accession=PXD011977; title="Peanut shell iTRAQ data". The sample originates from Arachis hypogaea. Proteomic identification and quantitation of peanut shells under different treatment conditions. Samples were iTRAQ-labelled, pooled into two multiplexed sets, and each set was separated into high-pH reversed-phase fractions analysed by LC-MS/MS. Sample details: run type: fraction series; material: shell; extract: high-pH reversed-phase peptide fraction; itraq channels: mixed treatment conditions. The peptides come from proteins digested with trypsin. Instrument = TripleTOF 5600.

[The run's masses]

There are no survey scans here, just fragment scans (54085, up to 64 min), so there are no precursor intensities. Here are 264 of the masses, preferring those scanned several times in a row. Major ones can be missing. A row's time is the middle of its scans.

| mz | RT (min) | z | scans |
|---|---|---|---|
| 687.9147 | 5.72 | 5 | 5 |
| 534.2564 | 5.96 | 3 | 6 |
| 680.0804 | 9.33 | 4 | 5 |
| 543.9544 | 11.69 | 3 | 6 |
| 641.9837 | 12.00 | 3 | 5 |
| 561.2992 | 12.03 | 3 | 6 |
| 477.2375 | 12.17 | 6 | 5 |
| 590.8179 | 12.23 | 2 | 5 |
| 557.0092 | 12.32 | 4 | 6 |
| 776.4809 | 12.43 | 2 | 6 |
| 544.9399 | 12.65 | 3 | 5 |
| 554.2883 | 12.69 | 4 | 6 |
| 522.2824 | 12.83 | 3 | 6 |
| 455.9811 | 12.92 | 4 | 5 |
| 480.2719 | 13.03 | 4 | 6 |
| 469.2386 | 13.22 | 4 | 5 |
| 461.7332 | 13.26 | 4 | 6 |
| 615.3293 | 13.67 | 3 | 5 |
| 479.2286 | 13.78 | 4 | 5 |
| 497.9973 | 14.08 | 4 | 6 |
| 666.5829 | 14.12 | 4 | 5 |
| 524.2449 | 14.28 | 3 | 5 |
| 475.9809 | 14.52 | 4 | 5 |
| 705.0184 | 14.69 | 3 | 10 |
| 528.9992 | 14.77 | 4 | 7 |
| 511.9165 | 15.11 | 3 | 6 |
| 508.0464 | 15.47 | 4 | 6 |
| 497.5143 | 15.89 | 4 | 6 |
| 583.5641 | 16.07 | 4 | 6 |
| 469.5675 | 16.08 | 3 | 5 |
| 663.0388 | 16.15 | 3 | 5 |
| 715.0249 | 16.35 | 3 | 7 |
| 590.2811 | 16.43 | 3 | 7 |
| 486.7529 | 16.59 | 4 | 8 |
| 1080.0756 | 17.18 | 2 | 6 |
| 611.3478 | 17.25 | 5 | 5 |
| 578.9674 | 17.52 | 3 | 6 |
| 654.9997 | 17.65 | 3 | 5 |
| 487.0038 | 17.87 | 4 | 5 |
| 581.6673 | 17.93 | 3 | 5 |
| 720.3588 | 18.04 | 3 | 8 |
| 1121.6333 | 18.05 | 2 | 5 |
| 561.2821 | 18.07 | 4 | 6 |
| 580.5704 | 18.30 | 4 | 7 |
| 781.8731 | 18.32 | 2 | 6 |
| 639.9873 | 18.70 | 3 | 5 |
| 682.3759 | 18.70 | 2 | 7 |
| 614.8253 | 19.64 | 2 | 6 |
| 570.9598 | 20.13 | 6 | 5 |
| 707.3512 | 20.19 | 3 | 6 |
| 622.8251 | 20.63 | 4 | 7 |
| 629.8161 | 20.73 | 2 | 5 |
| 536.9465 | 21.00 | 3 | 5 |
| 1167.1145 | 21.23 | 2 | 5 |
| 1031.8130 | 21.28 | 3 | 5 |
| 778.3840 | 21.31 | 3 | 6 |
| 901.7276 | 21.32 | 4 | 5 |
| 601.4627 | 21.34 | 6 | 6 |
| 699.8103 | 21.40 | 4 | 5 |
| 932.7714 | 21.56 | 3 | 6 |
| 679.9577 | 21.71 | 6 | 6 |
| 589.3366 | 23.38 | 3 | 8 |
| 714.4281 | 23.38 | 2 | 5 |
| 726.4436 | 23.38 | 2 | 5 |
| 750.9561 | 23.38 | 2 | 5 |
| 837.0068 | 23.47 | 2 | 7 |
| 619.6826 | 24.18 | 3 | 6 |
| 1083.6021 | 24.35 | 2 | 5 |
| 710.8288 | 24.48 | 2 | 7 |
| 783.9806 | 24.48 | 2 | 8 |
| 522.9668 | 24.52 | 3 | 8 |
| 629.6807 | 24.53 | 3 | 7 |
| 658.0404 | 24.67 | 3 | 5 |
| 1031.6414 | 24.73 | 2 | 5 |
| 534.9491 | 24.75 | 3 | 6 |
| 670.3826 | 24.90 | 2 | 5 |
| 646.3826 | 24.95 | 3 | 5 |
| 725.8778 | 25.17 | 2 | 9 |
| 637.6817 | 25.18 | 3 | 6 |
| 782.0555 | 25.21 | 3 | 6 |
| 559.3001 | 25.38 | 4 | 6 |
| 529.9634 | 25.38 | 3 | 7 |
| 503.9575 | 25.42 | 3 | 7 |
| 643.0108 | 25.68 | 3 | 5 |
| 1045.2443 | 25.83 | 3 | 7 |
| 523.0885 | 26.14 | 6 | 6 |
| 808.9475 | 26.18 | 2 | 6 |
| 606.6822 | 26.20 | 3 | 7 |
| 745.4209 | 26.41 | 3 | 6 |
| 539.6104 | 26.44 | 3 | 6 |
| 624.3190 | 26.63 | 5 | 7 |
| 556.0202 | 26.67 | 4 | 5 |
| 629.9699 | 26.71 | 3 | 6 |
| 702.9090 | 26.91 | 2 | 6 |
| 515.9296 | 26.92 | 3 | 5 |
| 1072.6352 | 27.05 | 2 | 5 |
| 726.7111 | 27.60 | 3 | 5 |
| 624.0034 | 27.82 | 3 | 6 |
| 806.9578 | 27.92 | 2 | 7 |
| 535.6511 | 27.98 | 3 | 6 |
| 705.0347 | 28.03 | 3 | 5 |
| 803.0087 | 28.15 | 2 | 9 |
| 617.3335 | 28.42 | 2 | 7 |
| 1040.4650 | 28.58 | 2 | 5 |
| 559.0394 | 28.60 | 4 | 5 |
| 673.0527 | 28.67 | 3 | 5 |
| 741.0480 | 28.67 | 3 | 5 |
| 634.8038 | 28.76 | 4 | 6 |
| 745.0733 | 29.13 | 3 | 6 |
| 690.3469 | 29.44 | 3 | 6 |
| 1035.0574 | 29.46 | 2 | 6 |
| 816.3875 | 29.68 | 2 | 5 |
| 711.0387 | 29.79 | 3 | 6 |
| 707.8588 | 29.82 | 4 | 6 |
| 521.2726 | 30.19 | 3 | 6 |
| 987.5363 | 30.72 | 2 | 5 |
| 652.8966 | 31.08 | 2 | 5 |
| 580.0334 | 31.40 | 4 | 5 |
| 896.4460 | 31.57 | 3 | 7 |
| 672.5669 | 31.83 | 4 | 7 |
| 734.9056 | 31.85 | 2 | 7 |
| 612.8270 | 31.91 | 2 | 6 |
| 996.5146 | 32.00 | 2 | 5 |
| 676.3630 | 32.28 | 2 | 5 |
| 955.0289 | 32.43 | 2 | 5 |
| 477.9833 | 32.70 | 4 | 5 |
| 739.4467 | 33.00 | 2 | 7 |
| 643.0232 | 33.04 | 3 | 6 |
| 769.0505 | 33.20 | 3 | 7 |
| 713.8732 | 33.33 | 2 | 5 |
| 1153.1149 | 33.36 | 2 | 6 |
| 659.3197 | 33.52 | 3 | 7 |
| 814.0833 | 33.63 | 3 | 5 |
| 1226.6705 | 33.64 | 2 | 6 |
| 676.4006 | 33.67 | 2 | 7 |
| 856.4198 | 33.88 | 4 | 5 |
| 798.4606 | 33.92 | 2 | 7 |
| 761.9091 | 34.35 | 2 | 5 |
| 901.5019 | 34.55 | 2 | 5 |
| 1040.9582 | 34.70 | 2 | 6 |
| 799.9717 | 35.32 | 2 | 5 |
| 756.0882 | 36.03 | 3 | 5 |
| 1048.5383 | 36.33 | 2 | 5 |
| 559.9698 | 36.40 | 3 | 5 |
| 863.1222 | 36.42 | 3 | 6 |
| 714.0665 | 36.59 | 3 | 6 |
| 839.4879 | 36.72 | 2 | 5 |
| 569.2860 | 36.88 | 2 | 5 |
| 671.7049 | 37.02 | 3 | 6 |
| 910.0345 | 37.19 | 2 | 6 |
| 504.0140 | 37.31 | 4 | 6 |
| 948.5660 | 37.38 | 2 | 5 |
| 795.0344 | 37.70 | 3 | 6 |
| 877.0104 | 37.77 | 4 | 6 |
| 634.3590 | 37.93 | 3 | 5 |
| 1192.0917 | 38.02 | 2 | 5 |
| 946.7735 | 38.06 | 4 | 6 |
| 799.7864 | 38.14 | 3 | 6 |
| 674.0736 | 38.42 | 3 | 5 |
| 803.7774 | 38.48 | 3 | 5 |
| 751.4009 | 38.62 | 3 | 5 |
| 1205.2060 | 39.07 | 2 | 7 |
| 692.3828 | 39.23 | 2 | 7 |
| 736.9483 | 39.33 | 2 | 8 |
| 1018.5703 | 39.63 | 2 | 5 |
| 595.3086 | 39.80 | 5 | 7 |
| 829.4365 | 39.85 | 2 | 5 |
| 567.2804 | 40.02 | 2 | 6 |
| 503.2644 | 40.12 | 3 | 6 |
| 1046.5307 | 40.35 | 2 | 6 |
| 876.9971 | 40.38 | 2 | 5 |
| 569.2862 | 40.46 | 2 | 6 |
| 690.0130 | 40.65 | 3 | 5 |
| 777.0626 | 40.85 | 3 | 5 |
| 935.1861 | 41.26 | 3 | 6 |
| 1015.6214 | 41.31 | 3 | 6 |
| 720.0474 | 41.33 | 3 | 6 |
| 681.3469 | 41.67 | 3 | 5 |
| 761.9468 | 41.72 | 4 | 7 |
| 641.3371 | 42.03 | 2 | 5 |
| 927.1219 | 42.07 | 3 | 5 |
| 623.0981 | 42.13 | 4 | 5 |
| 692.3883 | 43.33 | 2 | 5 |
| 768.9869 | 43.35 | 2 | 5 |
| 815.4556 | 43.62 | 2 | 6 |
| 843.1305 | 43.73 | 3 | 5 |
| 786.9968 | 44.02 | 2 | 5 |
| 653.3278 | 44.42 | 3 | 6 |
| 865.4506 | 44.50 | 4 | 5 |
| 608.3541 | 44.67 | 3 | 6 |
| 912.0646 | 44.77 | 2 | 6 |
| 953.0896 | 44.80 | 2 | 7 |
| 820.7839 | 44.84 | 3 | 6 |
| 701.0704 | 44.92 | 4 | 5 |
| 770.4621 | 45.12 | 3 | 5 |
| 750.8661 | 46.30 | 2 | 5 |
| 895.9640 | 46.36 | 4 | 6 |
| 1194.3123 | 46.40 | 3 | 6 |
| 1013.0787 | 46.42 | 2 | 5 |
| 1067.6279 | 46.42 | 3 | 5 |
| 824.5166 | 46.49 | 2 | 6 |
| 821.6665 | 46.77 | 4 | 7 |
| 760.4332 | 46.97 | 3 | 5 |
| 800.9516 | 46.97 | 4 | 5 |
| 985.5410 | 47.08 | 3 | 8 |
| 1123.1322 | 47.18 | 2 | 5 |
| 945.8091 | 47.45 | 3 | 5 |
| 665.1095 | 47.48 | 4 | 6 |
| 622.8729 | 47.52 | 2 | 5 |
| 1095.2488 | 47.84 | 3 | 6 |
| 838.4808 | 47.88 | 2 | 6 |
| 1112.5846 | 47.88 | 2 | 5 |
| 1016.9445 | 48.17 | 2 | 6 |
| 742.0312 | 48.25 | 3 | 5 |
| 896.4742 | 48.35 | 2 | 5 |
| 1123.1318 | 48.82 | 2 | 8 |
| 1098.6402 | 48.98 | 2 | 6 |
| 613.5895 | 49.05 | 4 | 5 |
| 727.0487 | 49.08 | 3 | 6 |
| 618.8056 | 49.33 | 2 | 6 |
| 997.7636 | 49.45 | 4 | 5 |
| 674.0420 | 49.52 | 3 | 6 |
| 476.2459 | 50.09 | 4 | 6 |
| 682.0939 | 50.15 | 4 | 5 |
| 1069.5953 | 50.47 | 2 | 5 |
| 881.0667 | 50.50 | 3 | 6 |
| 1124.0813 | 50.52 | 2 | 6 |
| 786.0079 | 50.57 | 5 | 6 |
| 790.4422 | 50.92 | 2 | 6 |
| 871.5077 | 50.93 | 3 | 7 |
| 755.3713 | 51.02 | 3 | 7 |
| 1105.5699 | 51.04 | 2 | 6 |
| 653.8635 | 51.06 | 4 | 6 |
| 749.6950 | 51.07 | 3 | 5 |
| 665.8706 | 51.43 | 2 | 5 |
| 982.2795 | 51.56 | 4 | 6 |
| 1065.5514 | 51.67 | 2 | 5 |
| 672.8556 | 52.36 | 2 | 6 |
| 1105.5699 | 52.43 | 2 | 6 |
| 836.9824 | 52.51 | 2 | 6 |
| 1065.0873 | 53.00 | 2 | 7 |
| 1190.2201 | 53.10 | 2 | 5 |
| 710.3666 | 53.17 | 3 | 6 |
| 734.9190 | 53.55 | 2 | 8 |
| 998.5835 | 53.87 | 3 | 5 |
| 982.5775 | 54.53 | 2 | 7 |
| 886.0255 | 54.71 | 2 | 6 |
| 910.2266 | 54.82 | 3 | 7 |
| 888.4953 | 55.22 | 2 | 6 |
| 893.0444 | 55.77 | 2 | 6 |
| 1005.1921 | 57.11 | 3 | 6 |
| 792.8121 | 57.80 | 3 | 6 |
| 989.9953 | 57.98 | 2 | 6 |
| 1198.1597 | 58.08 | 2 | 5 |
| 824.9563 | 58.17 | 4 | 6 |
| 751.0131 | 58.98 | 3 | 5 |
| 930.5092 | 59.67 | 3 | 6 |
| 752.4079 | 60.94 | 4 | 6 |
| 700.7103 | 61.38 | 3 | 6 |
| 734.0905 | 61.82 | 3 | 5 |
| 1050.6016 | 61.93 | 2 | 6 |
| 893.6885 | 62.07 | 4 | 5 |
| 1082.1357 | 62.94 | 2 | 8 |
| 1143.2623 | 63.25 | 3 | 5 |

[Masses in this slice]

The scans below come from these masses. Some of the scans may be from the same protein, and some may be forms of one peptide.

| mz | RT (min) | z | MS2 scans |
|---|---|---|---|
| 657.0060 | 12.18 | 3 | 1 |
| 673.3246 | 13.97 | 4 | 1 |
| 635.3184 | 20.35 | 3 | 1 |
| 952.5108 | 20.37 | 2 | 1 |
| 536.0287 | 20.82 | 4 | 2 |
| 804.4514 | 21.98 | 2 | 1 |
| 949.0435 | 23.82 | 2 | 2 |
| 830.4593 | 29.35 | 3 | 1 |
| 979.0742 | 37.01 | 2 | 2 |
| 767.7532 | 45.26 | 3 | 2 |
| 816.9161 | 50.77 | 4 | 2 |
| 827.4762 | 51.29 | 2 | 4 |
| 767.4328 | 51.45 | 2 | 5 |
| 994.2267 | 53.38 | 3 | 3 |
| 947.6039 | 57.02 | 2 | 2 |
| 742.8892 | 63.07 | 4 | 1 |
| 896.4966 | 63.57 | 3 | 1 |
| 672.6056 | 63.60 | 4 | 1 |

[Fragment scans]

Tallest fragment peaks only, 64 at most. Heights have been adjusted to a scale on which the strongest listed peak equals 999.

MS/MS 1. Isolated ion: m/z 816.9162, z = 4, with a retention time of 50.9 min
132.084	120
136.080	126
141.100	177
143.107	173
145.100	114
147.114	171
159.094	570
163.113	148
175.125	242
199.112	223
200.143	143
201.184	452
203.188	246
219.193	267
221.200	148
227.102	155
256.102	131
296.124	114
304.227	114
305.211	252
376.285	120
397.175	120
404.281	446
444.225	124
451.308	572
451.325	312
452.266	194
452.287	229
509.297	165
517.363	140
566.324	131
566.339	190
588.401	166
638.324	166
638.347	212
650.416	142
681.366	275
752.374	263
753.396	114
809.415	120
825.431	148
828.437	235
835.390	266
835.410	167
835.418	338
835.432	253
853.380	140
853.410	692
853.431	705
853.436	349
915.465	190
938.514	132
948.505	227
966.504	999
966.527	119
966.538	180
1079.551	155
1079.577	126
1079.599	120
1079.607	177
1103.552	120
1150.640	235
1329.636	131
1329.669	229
Assigned peaks: y1 +K(itraq8) = 451.325, y2 +D = 566.339, y3 +D = 681.366, y4 +F = 828.437, y5 +S = 915.465, y7 +ST = 1103.552, y9 +PE = 1329.636, b1 +(itraq8)-F = 452.287, b2 +G = 509.297, b3 +E = 638.347, b4 +N = 752.374, b5 +T = 853.436, b6 +I = 966.527, b7 +I = 1079.607, b8 +A = 1150.640, b5-H2O = 835.432, b6-H2O = 948.505, int(TGVW) = 444.225, W immonium = 159.094, tag ion = 305.211
Best match: (itraq8)-FGENTIIANIDTGVWPESTSFDDK(itraq8) (99%)

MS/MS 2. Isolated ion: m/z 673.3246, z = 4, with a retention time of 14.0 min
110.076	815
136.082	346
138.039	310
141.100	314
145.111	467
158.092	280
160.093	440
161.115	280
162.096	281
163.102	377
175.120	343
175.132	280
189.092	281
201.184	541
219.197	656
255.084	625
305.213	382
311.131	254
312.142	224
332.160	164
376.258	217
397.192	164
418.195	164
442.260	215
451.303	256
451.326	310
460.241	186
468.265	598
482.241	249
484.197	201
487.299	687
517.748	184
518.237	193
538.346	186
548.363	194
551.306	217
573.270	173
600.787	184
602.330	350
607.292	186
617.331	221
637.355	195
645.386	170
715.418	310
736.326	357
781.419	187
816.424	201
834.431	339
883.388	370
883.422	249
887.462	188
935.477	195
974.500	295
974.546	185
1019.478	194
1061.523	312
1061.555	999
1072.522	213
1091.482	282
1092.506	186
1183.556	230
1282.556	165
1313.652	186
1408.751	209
Assigned peaks: y1 +R = 175.120, y4 +AQL = 487.299, y5 +D = 602.330, y6 +I = 715.418, y9 +GTT = 974.546, y10 +S = 1061.555, y13 +PHI = 1408.751, b5++ = 482.241, b6++ +A = 517.748, y1-NH3 = 158.092, tag ion = 305.213
Best match: (itraq8)-YM(ox)PNHAM(ox)TPHISGTTIDAQLR (90%)

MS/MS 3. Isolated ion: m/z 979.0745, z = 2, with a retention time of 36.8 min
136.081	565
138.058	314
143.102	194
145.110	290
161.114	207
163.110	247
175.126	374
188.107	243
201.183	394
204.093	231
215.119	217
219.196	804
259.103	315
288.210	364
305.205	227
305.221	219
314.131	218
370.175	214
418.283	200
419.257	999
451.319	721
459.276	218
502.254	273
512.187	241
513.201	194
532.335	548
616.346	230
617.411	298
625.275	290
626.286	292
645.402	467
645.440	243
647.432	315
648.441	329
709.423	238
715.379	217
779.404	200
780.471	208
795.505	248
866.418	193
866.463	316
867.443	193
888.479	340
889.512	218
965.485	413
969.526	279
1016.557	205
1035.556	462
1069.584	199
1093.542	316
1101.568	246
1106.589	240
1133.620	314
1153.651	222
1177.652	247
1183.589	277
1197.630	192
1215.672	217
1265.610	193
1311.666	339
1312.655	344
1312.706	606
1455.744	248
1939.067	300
Assigned peaks: y1 +K(itraq8) = 451.319, y4 +ELS = 780.471, y10 = 1312.706, b1 +(itraq8)-N = 419.257, b2 +L = 532.335, b9 = 1177.652
Best match: (itraq8)-NLLGADFAAELSK(itraq8) (90%)

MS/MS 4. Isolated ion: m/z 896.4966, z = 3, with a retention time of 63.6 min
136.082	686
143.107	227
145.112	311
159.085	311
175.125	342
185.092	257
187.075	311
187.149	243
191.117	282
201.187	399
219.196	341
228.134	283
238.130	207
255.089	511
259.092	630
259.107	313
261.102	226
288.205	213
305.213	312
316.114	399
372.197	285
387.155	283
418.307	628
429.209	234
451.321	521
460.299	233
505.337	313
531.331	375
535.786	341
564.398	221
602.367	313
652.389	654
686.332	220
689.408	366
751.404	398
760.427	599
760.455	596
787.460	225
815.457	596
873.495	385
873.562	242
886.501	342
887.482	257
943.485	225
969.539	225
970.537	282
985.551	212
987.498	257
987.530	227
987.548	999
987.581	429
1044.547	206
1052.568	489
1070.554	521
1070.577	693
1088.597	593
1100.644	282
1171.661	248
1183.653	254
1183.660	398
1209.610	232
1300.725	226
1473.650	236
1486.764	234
Assigned peaks: y5 = 531.331, y6 +A = 602.367, y7 +S = 689.408, y8 +A = 760.427, y11 +INI = 1100.644, y12 +A = 1171.661, y13 +E = 1300.725, y15 +GE = 1486.764, b2 +(itraq8)-IS = 505.337, b3 +F = 652.389, b4 +Y = 815.457, b5 +A = 886.501, b6 +T = 987.548, b7 +T = 1088.597, y10-NH3 = 970.537, b6-H2O = 969.539, b7-H2O = 1070.577, b8-H2O = 1183.660, int(GEE) = 316.114, int(GEEA) = 387.155, tag ion = 305.213
Best match: (itraq8)-ISFYATTIGEEAINIASAAALTR (99%)

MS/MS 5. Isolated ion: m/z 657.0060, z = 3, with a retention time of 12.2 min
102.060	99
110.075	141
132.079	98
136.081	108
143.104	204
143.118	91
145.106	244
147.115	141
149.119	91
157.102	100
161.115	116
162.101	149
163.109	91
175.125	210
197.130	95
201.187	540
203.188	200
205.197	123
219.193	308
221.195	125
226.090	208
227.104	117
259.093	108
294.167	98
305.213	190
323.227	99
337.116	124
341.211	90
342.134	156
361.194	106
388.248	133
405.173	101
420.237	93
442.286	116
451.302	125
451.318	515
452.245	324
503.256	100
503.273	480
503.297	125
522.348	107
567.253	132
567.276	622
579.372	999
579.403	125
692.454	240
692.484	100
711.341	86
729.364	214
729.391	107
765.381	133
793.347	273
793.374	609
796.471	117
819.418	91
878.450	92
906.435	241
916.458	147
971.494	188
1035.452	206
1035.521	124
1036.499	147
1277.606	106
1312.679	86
Assigned peaks: y1 +K(itraq8) = 451.318, y2 +A = 522.348, y3 +G = 579.372, y4 +I = 692.454, b1 +(itraq8)-M(ox) = 452.245, b2 +D = 567.276, b4 +PE = 793.374, b8 = 1277.606, b2-CH4SO = 503.273, b6-CH4SO = 971.494, tag ion = 305.213
Best match: (itraq8)-M(ox)DPELENQIGAK(itraq8) (99%)

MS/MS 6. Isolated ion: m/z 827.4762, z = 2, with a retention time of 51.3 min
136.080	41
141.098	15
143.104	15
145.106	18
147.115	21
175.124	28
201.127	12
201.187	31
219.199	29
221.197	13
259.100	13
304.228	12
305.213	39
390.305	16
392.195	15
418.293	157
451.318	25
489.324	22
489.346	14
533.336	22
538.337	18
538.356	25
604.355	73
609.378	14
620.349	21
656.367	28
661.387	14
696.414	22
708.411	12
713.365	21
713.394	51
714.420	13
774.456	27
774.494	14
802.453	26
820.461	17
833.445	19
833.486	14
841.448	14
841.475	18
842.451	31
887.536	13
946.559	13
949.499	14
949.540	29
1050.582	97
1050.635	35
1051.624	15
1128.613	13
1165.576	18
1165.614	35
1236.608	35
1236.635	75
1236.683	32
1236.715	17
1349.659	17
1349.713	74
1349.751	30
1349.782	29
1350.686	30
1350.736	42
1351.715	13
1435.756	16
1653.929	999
Assigned peaks: y6 = 708.411, y9 +GAI = 949.540, y10 +T = 1050.582, y11 +D = 1165.614, y12 +A = 1236.635, b1 +(itraq8)-L = 418.293, b2 +A = 489.324, b3 +D = 604.355, b6 +TGA = 833.445, b7 +I = 946.559, y3-NH3 = 392.195, a1 = 390.305, p = 1653.929, tag ion = 305.213
Best match: (itraq8)-LADTGAIVSLFSR (90%)

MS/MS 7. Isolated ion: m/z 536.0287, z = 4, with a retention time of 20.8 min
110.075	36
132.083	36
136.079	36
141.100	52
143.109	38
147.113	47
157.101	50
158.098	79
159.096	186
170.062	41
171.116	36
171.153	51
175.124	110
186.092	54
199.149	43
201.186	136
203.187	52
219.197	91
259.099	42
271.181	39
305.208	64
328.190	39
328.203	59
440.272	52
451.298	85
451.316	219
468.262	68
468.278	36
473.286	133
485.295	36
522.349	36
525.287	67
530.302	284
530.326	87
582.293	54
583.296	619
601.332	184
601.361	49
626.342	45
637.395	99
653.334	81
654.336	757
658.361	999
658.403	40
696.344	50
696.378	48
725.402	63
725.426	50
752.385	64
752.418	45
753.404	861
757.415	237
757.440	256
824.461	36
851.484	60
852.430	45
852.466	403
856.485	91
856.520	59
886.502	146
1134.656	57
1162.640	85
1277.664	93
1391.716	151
Assigned peaks: -
Best match: no reliable match

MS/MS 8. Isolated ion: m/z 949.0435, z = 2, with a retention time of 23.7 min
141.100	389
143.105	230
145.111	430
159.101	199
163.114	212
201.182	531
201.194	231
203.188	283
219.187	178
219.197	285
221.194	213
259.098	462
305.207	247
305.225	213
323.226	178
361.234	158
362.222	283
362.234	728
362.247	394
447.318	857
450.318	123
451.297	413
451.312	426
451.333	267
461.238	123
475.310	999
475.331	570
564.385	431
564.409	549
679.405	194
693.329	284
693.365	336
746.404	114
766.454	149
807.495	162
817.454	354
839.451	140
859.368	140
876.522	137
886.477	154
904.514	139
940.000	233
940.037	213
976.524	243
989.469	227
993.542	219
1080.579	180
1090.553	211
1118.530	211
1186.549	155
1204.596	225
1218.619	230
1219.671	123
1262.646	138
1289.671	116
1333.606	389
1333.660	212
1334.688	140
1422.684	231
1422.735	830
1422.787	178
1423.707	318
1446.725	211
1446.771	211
Assigned peaks: y1 +K(itraq8) = 451.312, y2 +L = 564.409, y4 +QD = 807.495, y5 +W = 993.542, y6 +S = 1080.579, y10 = 1422.735, b1 +(itraq8)-G = 362.234, b2 +L = 475.310, b6 = 817.454, b7 +S = 904.514, b9 +WQ = 1218.619, b10 +D = 1333.660, b11 +L = 1446.771, y5-NH3 = 976.524, b7-H2O = 886.477, a2 = 447.318, p-H2O++ = 940.037
Best match: (itraq8)-GLPSSASWQDLK(itraq8) (99%)

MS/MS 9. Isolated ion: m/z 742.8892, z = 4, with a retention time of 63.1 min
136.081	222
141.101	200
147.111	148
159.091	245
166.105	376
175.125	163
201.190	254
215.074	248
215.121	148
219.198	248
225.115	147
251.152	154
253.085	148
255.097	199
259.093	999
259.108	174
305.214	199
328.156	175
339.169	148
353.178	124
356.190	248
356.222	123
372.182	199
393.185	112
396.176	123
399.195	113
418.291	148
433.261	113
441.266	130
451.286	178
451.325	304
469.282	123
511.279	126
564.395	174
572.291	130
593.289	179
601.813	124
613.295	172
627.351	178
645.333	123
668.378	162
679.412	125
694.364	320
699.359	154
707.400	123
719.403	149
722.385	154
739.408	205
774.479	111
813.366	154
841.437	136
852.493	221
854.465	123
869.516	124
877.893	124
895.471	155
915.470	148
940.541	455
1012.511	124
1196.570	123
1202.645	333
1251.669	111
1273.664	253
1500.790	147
Assigned peaks: y4 = 869.516, y7 +GFE = 1202.645, y8 +A = 1273.664, y9++ +N = 694.364, y10 +L = 1500.790, y13++ +EEA = 915.470, b3 +LNQ = 356.190, b4 +I = 469.282, b6 +QA = 668.378, b7 +A = 739.408, b8 +L = 852.493, b3-NH3 = 339.169, b7-NH3 = 722.385, b12-NH3 = 1251.669, tag ion = 305.214
Best match: LNQIQAALSSLEEALNAGFEDFK(itraq8)R (90%)

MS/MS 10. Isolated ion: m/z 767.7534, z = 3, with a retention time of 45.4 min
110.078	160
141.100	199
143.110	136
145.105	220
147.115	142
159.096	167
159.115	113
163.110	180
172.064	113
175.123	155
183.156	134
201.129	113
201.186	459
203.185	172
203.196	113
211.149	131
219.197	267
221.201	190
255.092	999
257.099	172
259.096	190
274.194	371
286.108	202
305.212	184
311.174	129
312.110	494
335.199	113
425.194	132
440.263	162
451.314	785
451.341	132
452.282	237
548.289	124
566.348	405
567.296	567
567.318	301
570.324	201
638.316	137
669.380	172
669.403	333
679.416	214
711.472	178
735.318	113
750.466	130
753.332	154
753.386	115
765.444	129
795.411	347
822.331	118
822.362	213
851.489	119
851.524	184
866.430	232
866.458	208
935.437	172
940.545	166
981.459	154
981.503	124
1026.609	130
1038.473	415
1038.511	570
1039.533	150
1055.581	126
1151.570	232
Assigned peaks: y7 = 735.318, y8 +S = 822.362, y9 +L = 935.437, y12++ +VQL = 638.316, y16++ = 866.458, b3 +(itraq8)-HGA = 570.324, b4 +V = 669.403, b4++ = 335.199, b6++ +PL = 440.263, b7 +F = 1026.609, tag ion = 305.212
Best match: (itraq8)-HGAVPLFVQLLSSGSDDVR (90%)

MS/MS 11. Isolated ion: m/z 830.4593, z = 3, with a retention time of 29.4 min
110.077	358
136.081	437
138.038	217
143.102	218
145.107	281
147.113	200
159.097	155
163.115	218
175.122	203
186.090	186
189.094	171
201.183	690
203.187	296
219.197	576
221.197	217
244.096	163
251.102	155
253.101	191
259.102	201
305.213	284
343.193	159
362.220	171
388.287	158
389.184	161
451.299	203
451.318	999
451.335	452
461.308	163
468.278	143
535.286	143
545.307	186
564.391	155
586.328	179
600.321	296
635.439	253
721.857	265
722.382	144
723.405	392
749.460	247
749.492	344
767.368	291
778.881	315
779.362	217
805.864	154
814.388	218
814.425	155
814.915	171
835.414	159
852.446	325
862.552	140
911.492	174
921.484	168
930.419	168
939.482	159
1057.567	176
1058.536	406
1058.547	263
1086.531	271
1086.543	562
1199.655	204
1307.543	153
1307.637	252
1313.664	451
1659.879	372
Assigned peaks: y1 +K(itraq8) = 451.318, y2 +I = 564.391, y3 +A = 635.439, y4 +N = 749.492, y5 +I = 862.552, b1 +(itraq8)-R = 461.308, b3 +FD = 723.405, b4 +E = 852.446, b5 +S = 939.482, b6 +F = 1086.543, b7 +I = 1199.655, b7++ = 600.321, b8 +N = 1313.664, b9++ +E = 721.857, b10++ +N = 778.881, b11++ +A = 814.388, b4-NH3 = 835.414, b5-H2O = 921.484, a6 = 1058.547, tag ion = 305.213
Best match: (itraq8)-RFDESFINENAINAIK(itraq8) (99%)

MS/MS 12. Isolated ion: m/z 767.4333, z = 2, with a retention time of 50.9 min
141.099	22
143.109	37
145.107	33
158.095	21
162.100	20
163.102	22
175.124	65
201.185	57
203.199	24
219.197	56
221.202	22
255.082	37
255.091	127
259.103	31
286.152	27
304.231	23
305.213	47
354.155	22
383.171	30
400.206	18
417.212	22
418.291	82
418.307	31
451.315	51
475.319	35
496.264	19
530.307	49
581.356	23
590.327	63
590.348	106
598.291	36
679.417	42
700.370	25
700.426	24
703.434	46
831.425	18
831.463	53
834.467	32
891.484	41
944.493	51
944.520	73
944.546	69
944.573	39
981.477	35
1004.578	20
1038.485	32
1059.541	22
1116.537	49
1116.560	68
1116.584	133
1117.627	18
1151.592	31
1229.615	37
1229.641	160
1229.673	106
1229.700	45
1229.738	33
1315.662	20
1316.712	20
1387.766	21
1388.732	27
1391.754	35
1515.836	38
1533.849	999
Assigned peaks: y3 +NQR = 417.212, y4 +L = 530.307, y7 +MGI = 831.463, y8 +I = 944.546, y9 +D = 1059.541, y10 +G = 1116.584, b1 +(itraq8)-L = 418.291, b2 +G = 475.319, b3 +D = 590.348, b4 +I = 703.434, b5 +M = 834.467, b6 +G = 891.484, b7 +I = 1004.578, y1-NH3 = 158.095, y2-NH3 = 286.152, tag ion = 305.213
Best match: (itraq8)-LGDIMGILNQR (99%)

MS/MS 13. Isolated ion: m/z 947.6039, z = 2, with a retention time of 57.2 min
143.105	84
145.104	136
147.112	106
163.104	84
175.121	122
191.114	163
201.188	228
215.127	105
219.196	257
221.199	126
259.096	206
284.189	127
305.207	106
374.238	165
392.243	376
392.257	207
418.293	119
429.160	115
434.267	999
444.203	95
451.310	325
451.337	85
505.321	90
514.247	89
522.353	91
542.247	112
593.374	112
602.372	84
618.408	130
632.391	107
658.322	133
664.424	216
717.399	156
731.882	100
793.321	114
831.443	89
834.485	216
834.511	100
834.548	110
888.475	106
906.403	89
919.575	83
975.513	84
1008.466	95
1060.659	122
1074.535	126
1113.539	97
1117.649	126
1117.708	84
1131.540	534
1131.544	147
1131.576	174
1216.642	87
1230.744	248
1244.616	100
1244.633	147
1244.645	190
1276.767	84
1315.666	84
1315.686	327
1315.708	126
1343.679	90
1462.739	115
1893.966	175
Assigned peaks: y1 +K(itraq8) = 451.310, y2 +A = 522.353, y4 +AA = 664.424, y6 +GI = 834.548, y10 = 1276.767, b1 +(itraq8)-S = 392.243, b2 +I = 505.321, b3 +L = 618.408, b5 +SE = 834.485, b7 +IL = 1060.659, b8 +G = 1117.649, b9 +I = 1230.744, tag ion = 305.207
Best match: (itraq8)-SILSEILGIAAAK(itraq8) (99%)

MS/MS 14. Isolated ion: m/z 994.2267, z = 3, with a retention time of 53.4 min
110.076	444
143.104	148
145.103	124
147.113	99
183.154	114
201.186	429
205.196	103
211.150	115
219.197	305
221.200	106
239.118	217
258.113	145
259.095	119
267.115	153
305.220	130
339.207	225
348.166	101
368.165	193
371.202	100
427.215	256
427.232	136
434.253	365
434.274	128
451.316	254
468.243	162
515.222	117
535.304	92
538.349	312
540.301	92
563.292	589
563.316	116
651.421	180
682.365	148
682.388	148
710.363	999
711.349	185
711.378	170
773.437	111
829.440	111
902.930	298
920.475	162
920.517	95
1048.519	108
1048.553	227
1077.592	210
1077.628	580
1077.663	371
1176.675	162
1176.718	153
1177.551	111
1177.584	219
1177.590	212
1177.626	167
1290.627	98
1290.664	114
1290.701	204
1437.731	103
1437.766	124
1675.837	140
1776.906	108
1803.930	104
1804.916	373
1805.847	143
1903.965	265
Assigned peaks: y1 +K(itraq8) = 451.316, y2 +S = 538.349, y7 = 1077.663, y8 +V = 1176.718, b1 +(itraq8)-E = 434.253, b2 +E = 563.292, b3 +F = 710.363, b5 +PL = 920.517, b6 +Q = 1048.553, b7 +E = 1177.590, b8 +L = 1290.701, b9 +F = 1437.766, b11 +TH = 1675.837, b12 +E = 1804.916, b13 +V = 1903.965, b11-H2O++ = 829.440, a2 = 535.304, a3 = 682.365, a12 = 1776.906, int(PLTD) = 427.215, int(PLQE) = 468.243, int(FTHE) = 515.222, int(PLTDI) = 540.301
Best match: (itraq8)-EEFPLQELFTHEVPLTDISK(itraq8) (99%)

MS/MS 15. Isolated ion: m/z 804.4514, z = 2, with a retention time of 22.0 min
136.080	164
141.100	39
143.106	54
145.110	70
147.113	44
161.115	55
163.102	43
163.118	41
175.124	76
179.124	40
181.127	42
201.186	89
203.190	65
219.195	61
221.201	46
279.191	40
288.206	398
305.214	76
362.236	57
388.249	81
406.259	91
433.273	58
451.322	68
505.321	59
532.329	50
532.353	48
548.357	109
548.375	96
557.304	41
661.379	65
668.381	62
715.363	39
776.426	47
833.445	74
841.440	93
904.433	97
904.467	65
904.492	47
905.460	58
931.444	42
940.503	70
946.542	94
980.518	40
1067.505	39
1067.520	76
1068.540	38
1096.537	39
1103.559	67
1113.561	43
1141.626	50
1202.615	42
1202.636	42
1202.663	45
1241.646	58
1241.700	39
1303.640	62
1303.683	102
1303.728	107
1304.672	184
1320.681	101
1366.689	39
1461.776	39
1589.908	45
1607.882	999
Assigned peaks: y2 +IR = 288.206, y5 +PGD = 557.304, y8 +GNL = 841.440, y9 +V = 940.503, y10 +Y = 1103.559, y11 +V = 1202.663, b1 +(itraq8)-T = 406.259, b2 +V = 505.321, b3 +Y = 668.381, b10 = 1320.681, b10-NH3 = 1303.683, p = 1607.882
Best match: (itraq8)-TVYVGNLPGDIR (99%)

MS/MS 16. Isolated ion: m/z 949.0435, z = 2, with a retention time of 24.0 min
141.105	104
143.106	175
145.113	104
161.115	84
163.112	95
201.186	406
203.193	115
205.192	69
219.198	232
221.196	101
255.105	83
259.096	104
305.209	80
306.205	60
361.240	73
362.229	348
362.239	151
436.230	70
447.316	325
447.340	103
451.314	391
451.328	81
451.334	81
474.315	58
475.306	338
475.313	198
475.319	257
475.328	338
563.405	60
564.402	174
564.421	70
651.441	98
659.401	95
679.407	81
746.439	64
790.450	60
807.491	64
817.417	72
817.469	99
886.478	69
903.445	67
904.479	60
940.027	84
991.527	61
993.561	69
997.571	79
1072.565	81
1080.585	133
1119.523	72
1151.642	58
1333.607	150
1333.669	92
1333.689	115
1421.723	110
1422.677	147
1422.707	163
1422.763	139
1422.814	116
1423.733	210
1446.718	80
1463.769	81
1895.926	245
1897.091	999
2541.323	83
The same precursor as scan 8 and at about the same time. The peaks in common include that scan's b6, b10, y1, y2, y4, y5, y6 and y10.
Assigned peaks: y1 +K(itraq8) = 451.314, y2 +L = 564.402, y4 +QD = 807.491, y5 +W = 993.561, y6 +S = 1080.585, y7 +A = 1151.642, y10 +PSS = 1422.763, b1 +(itraq8)-G = 362.229, b2 +L = 475.319, b4 +PS = 659.401, b5 +S = 746.439, b6 +A = 817.469, b10 = 1333.669, y4-NH3 = 790.450, b7-H2O = 886.478, b8-H2O = 1072.565, a2 = 447.316, p-H2O++ = 940.027
Best match: (itraq8)-GLPSSASWQDLK(itraq8) (99%)

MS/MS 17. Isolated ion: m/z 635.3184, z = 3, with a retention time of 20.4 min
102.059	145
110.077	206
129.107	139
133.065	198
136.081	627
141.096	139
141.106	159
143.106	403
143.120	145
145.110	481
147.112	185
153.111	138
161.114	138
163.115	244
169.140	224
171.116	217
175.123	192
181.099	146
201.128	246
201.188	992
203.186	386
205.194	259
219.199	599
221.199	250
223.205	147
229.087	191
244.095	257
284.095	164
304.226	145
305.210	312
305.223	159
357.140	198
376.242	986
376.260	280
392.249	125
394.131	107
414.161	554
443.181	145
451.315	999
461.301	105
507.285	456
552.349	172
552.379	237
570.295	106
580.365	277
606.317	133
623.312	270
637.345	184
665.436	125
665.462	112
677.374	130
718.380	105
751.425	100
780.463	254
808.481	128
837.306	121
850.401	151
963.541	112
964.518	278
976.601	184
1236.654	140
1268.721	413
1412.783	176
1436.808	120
Assigned peaks: y1 +K(itraq8) = 451.315, y3 +LT = 665.462, y4 +D = 780.463, y6 +PV = 976.601, b3 +(ac)-ADQ = 357.140, b4 +G = 414.161, tag ion = 305.210
Best match: (ac)-ADQGLEGSQPVDLTK(itraq8) (90%)

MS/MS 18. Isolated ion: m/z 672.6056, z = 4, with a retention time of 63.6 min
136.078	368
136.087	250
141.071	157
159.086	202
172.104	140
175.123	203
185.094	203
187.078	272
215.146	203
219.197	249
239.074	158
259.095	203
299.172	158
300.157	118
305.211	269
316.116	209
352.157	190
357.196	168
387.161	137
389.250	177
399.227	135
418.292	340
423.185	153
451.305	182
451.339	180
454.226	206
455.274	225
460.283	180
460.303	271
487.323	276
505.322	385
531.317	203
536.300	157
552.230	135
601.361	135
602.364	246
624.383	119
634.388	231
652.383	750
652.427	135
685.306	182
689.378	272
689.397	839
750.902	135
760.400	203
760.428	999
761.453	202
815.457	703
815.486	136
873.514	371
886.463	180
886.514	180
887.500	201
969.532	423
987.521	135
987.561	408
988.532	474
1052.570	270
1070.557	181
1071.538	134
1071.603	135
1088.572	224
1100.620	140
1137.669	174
Same neutral mass as scan 4, at another charge and at about the same time. The peaks in common include scan 4's b4, b5, b6, y5, y6, y7 and y8.
Assigned peaks: y3 +LTR = 389.250, y4 +A = 460.283, y5 +A = 531.317, y6 +A = 602.364, y7 +S = 689.397, y8 +A = 760.428, y9 +I = 873.514, b1 +(itraq8)-I = 418.292, b2 +S = 505.322, b4 +FY = 815.457, b5 +A = 886.514, b6 +T = 987.561, b7 +T = 1088.572, b2-H2O = 487.323, b3-H2O = 634.388, b6-H2O = 969.532, int(AIN) = 299.172, Y immonium = 136.078, tag ion = 305.211
Best match: (itraq8)-ISFYATTIGEEAINIASAAALTR (99%)

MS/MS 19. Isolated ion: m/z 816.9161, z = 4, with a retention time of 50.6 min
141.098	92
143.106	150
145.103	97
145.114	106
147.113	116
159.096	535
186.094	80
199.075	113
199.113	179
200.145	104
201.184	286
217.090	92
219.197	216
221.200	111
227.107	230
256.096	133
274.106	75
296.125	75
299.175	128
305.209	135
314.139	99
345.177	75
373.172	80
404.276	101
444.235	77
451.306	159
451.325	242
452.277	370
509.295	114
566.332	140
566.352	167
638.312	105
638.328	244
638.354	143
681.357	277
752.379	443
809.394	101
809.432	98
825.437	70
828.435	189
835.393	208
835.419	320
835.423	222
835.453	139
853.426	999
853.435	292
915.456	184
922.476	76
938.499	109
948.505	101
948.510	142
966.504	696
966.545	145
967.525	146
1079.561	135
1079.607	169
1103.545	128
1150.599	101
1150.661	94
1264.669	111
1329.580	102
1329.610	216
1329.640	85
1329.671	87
Same precursor as scan 1 and at about the same time. Recurring here: scan 1's b8, y1, y2, y3, y4, y5, y7 and y9.
Assigned peaks: y1 +K(itraq8) = 451.325, y2 +D = 566.352, y3 +D = 681.357, y4 +F = 828.435, y5 +S = 915.456, y7 +ST = 1103.545, y9 +PE = 1329.640, b1 +(itraq8)-F = 452.277, b2 +G = 509.295, b3 +E = 638.354, b4 +N = 752.379, b5 +T = 853.435, b6 +I = 966.504, b7 +I = 1079.607, b8 +A = 1150.661, b9 +N = 1264.669, b5-H2O = 835.423, b6-H2O = 948.510, a5 = 825.437, int(DTGV) = 373.172, tag ion = 305.209
Best match: (itraq8)-FGENTIIANIDTGVWPESTSFDDK(itraq8) (99%)

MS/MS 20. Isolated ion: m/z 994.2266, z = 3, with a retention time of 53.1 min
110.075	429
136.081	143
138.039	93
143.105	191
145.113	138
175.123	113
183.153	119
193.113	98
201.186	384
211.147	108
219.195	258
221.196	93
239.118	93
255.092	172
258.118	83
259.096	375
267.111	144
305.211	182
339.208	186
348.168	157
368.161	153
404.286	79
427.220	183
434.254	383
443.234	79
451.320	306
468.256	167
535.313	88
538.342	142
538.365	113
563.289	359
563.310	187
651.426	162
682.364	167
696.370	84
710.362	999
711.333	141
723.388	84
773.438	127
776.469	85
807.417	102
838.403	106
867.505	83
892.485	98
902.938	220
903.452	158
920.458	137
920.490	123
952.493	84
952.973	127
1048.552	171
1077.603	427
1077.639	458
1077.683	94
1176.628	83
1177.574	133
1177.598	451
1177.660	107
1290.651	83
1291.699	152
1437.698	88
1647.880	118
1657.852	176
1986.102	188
The same precursor as scan 14 and at about the same time. Recurring here: that scan's b1, b2, b3, b6, b7, y1, y2 and y7.
Assigned peaks: y1 +K(itraq8) = 451.320, y2 +S = 538.342, y3 +I = 651.426, y5 +TD = 867.505, y7 +PL = 1077.639, b1 +(itraq8)-E = 434.254, b2 +E = 563.289, b3 +F = 710.362, b4 +P = 807.417, b5 +L = 920.490, b6 +Q = 1048.552, b7 +E = 1177.598, b12++ = 902.938, b13++ +V = 952.493, b11-H2O = 1657.852, a2 = 535.313, a3 = 682.364, int(PLTD) = 427.220, tag ion = 305.211
Best match: (itraq8)-EEFPLQELFTHEVPLTDISK(itraq8) (99%)

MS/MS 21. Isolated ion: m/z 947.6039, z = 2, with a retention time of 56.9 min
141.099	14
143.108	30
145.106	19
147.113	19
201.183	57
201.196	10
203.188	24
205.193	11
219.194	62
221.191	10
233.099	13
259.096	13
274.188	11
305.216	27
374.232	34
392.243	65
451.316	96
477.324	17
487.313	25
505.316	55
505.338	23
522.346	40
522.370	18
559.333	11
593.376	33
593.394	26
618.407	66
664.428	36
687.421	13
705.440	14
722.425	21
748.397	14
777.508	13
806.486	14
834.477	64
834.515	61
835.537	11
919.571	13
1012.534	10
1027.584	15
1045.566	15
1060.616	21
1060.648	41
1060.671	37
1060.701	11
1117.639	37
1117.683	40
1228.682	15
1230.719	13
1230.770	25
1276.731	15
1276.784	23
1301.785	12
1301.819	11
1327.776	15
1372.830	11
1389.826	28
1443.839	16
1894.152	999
Same precursor as scan 13 and at about the same time. The peaks in common include scan 13's b3, b5, b7, b9, y1, y2, y4 and y10.
Assigned peaks: y1 +K(itraq8) = 451.316, y2 +A = 522.346, y3 +A = 593.394, y4 +A = 664.428, y5 +I = 777.508, y8 +ILG = 1060.701, y10 +SE = 1276.784, b1 +(itraq8)-S = 392.243, b2 +I = 505.338, b3 +L = 618.407, b4 +S = 705.440, b5 +E = 834.477, b7 +IL = 1060.648, b8 +G = 1117.683, b9 +I = 1230.770, b10 +A = 1301.785, b11 +A = 1372.830, b2-H2O = 487.313, b4-H2O = 687.421, a5 = 806.486
Best match: (itraq8)-SILSEILGIAAAK(itraq8) (99%)

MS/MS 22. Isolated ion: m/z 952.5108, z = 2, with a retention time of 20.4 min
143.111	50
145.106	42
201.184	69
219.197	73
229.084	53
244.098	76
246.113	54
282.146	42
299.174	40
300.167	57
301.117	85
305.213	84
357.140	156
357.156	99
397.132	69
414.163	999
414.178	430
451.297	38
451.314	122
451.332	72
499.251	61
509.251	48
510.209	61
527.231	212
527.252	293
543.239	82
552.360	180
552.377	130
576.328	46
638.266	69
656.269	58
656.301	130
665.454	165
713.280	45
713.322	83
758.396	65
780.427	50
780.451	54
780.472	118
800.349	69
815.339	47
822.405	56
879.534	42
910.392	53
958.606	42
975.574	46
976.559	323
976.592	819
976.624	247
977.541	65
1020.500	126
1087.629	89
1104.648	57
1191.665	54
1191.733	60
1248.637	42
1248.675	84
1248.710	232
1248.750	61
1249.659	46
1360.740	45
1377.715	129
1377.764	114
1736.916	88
The same neutral mass as scan 17, at another charge and at about the same time. Shared peaks include that scan's b3, b4, y1, y3, y4 and y6.
Assigned peaks: y1 +K(itraq8) = 451.314, y2 +T = 552.360, y3 +L = 665.454, y4 +D = 780.472, y5 +V = 879.534, y6 +P = 976.592, y7 +Q = 1104.648, y8 +S = 1191.665, y9 +G = 1248.710, y10 +E = 1377.764, b2 +(ac)-AD = 229.084, b3 +Q = 357.140, b4 +G = 414.163, b5 +L = 527.252, b6 +E = 656.301, b7 +G = 713.322, b8 +S = 800.349, y6-H2O = 958.606, y7-NH3 = 1087.629, y10-NH3 = 1360.740, b4-NH3 = 397.132, b5-NH3 = 510.209, b6-H2O = 638.266, b9-H2O = 910.392, a5 = 499.251, int(QGL) = 299.174, tag ion = 305.213
Best match: (ac)-ADQGLEGSQPVDLTK(itraq8) (99%)

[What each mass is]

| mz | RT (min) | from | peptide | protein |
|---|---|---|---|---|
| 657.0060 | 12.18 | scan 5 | (itraq8)-M(ox)DPELENQIGAK(itraq8) | Formate dehydrogenase, mitochondrial (A0A444Z225) |
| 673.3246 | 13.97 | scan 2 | (itraq8)-YM(ox)PNHAM(ox)TPHISGTTIDAQLR | Formate dehydrogenase, mitochondrial (A0A444Z225) |
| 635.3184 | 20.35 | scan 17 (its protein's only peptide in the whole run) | (ac)-ADQGLEGSQPVDLTK(itraq8) | TATA-box-binding protein (A0A444XYW2) (rests on one peptide) |
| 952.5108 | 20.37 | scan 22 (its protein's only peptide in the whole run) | (ac)-ADQGLEGSQPVDLTK(itraq8) | TATA-box-binding protein (A0A444XYW2) (rests on one peptide) |
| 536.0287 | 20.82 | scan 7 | unknown | - |
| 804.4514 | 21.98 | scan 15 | (itraq8)-TVYVGNLPGDIR | RRM domain-containing protein (A0A445CMI3) |
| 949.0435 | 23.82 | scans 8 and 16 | (itraq8)-GLPSSASWQDLK(itraq8) | RRM domain-containing protein (A0A445CMI3) |
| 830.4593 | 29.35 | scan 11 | (itraq8)-RFDESFINENAINAIK(itraq8) | PDZ domain-containing protein (A0A444ZX67) |
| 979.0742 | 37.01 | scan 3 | (itraq8)-NLLGADFAAELSK(itraq8) | Protein transport protein Sec24-like (A0A444YJC7) |
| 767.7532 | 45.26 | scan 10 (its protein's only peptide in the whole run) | (itraq8)-HGAVPLFVQLLSSGSDDVR | Importin subunit alpha (A0A444YJK2) (rests on one peptide) |
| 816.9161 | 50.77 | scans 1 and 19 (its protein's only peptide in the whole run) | (itraq8)-FGENTIIANIDTGVWPESTSFDDK(itraq8) | Subtilisin-like protease (A0A444ZQI7) (rests on one peptide) |
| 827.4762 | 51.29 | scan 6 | (itraq8)-LADTGAIVSLFSR | Protein transport protein Sec24-like (A0A444YJC7) |
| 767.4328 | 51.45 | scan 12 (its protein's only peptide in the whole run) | (itraq8)-LGDIMGILNQR | 50S ribosomal protein (A0A445ALY3) (rests on one peptide) |
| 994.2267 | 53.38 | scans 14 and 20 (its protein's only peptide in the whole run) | (itraq8)-EEFPLQELFTHEVPLTDISK(itraq8) | Enoyl reductase (ER) domain-containing protein (A0A445A8Q3) (rests on one peptide) |
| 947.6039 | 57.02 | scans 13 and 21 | (itraq8)-SILSEILGIAAAK(itraq8) | Tetratricopeptide SHNi-TPR domain-containing protein (A0A444Z9Z3) |
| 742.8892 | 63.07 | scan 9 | LNQIQAALSSLEEALNAGFEDFK(itraq8)R | PDZ domain-containing protein (A0A444ZX67) |
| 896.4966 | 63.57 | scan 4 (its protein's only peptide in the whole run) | (itraq8)-ISFYATTIGEEAINIASAAALTR | 3-methyl-2-oxobutanoate dehydrogenase (2-methylpropanoyl-transferring) (A0A445B508) (rests on one peptide) |
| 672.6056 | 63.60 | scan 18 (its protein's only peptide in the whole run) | (itraq8)-ISFYATTIGEEAINIASAAALTR | 3-methyl-2-oxobutanoate dehydrogenase (2-methylpropanoyl-transferring) (A0A445B508) (rests on one peptide) |

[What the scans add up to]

- Scans 2 and 5: 2 peptides of Formate dehydrogenase, mitochondrial (Ahy_A05g022553, A0A444Z225). These scans cover residues 230-241 and 328-348 of its 383 residues.
- Scans 3 and 6: 2 peptides of Protein transport protein Sec24-like (Ahy_B06g080897, A0A444YJC7). These scans cover residues 757-769 and 924-936 of its 1011 residues.
- Scans 8, 15 and 16: 2 peptides of RRM domain-containing protein (Ahy_A06g027043, A0A445CMI3). These scans cover residues 8-19 and 117-128 of its 307 residues.
- Scans 9 and 11: 2 peptides of PDZ domain-containing protein (Ahy_B03g063395, A0A444ZX67). These scans cover residues 290-313 and 335-350 of its 358 residues.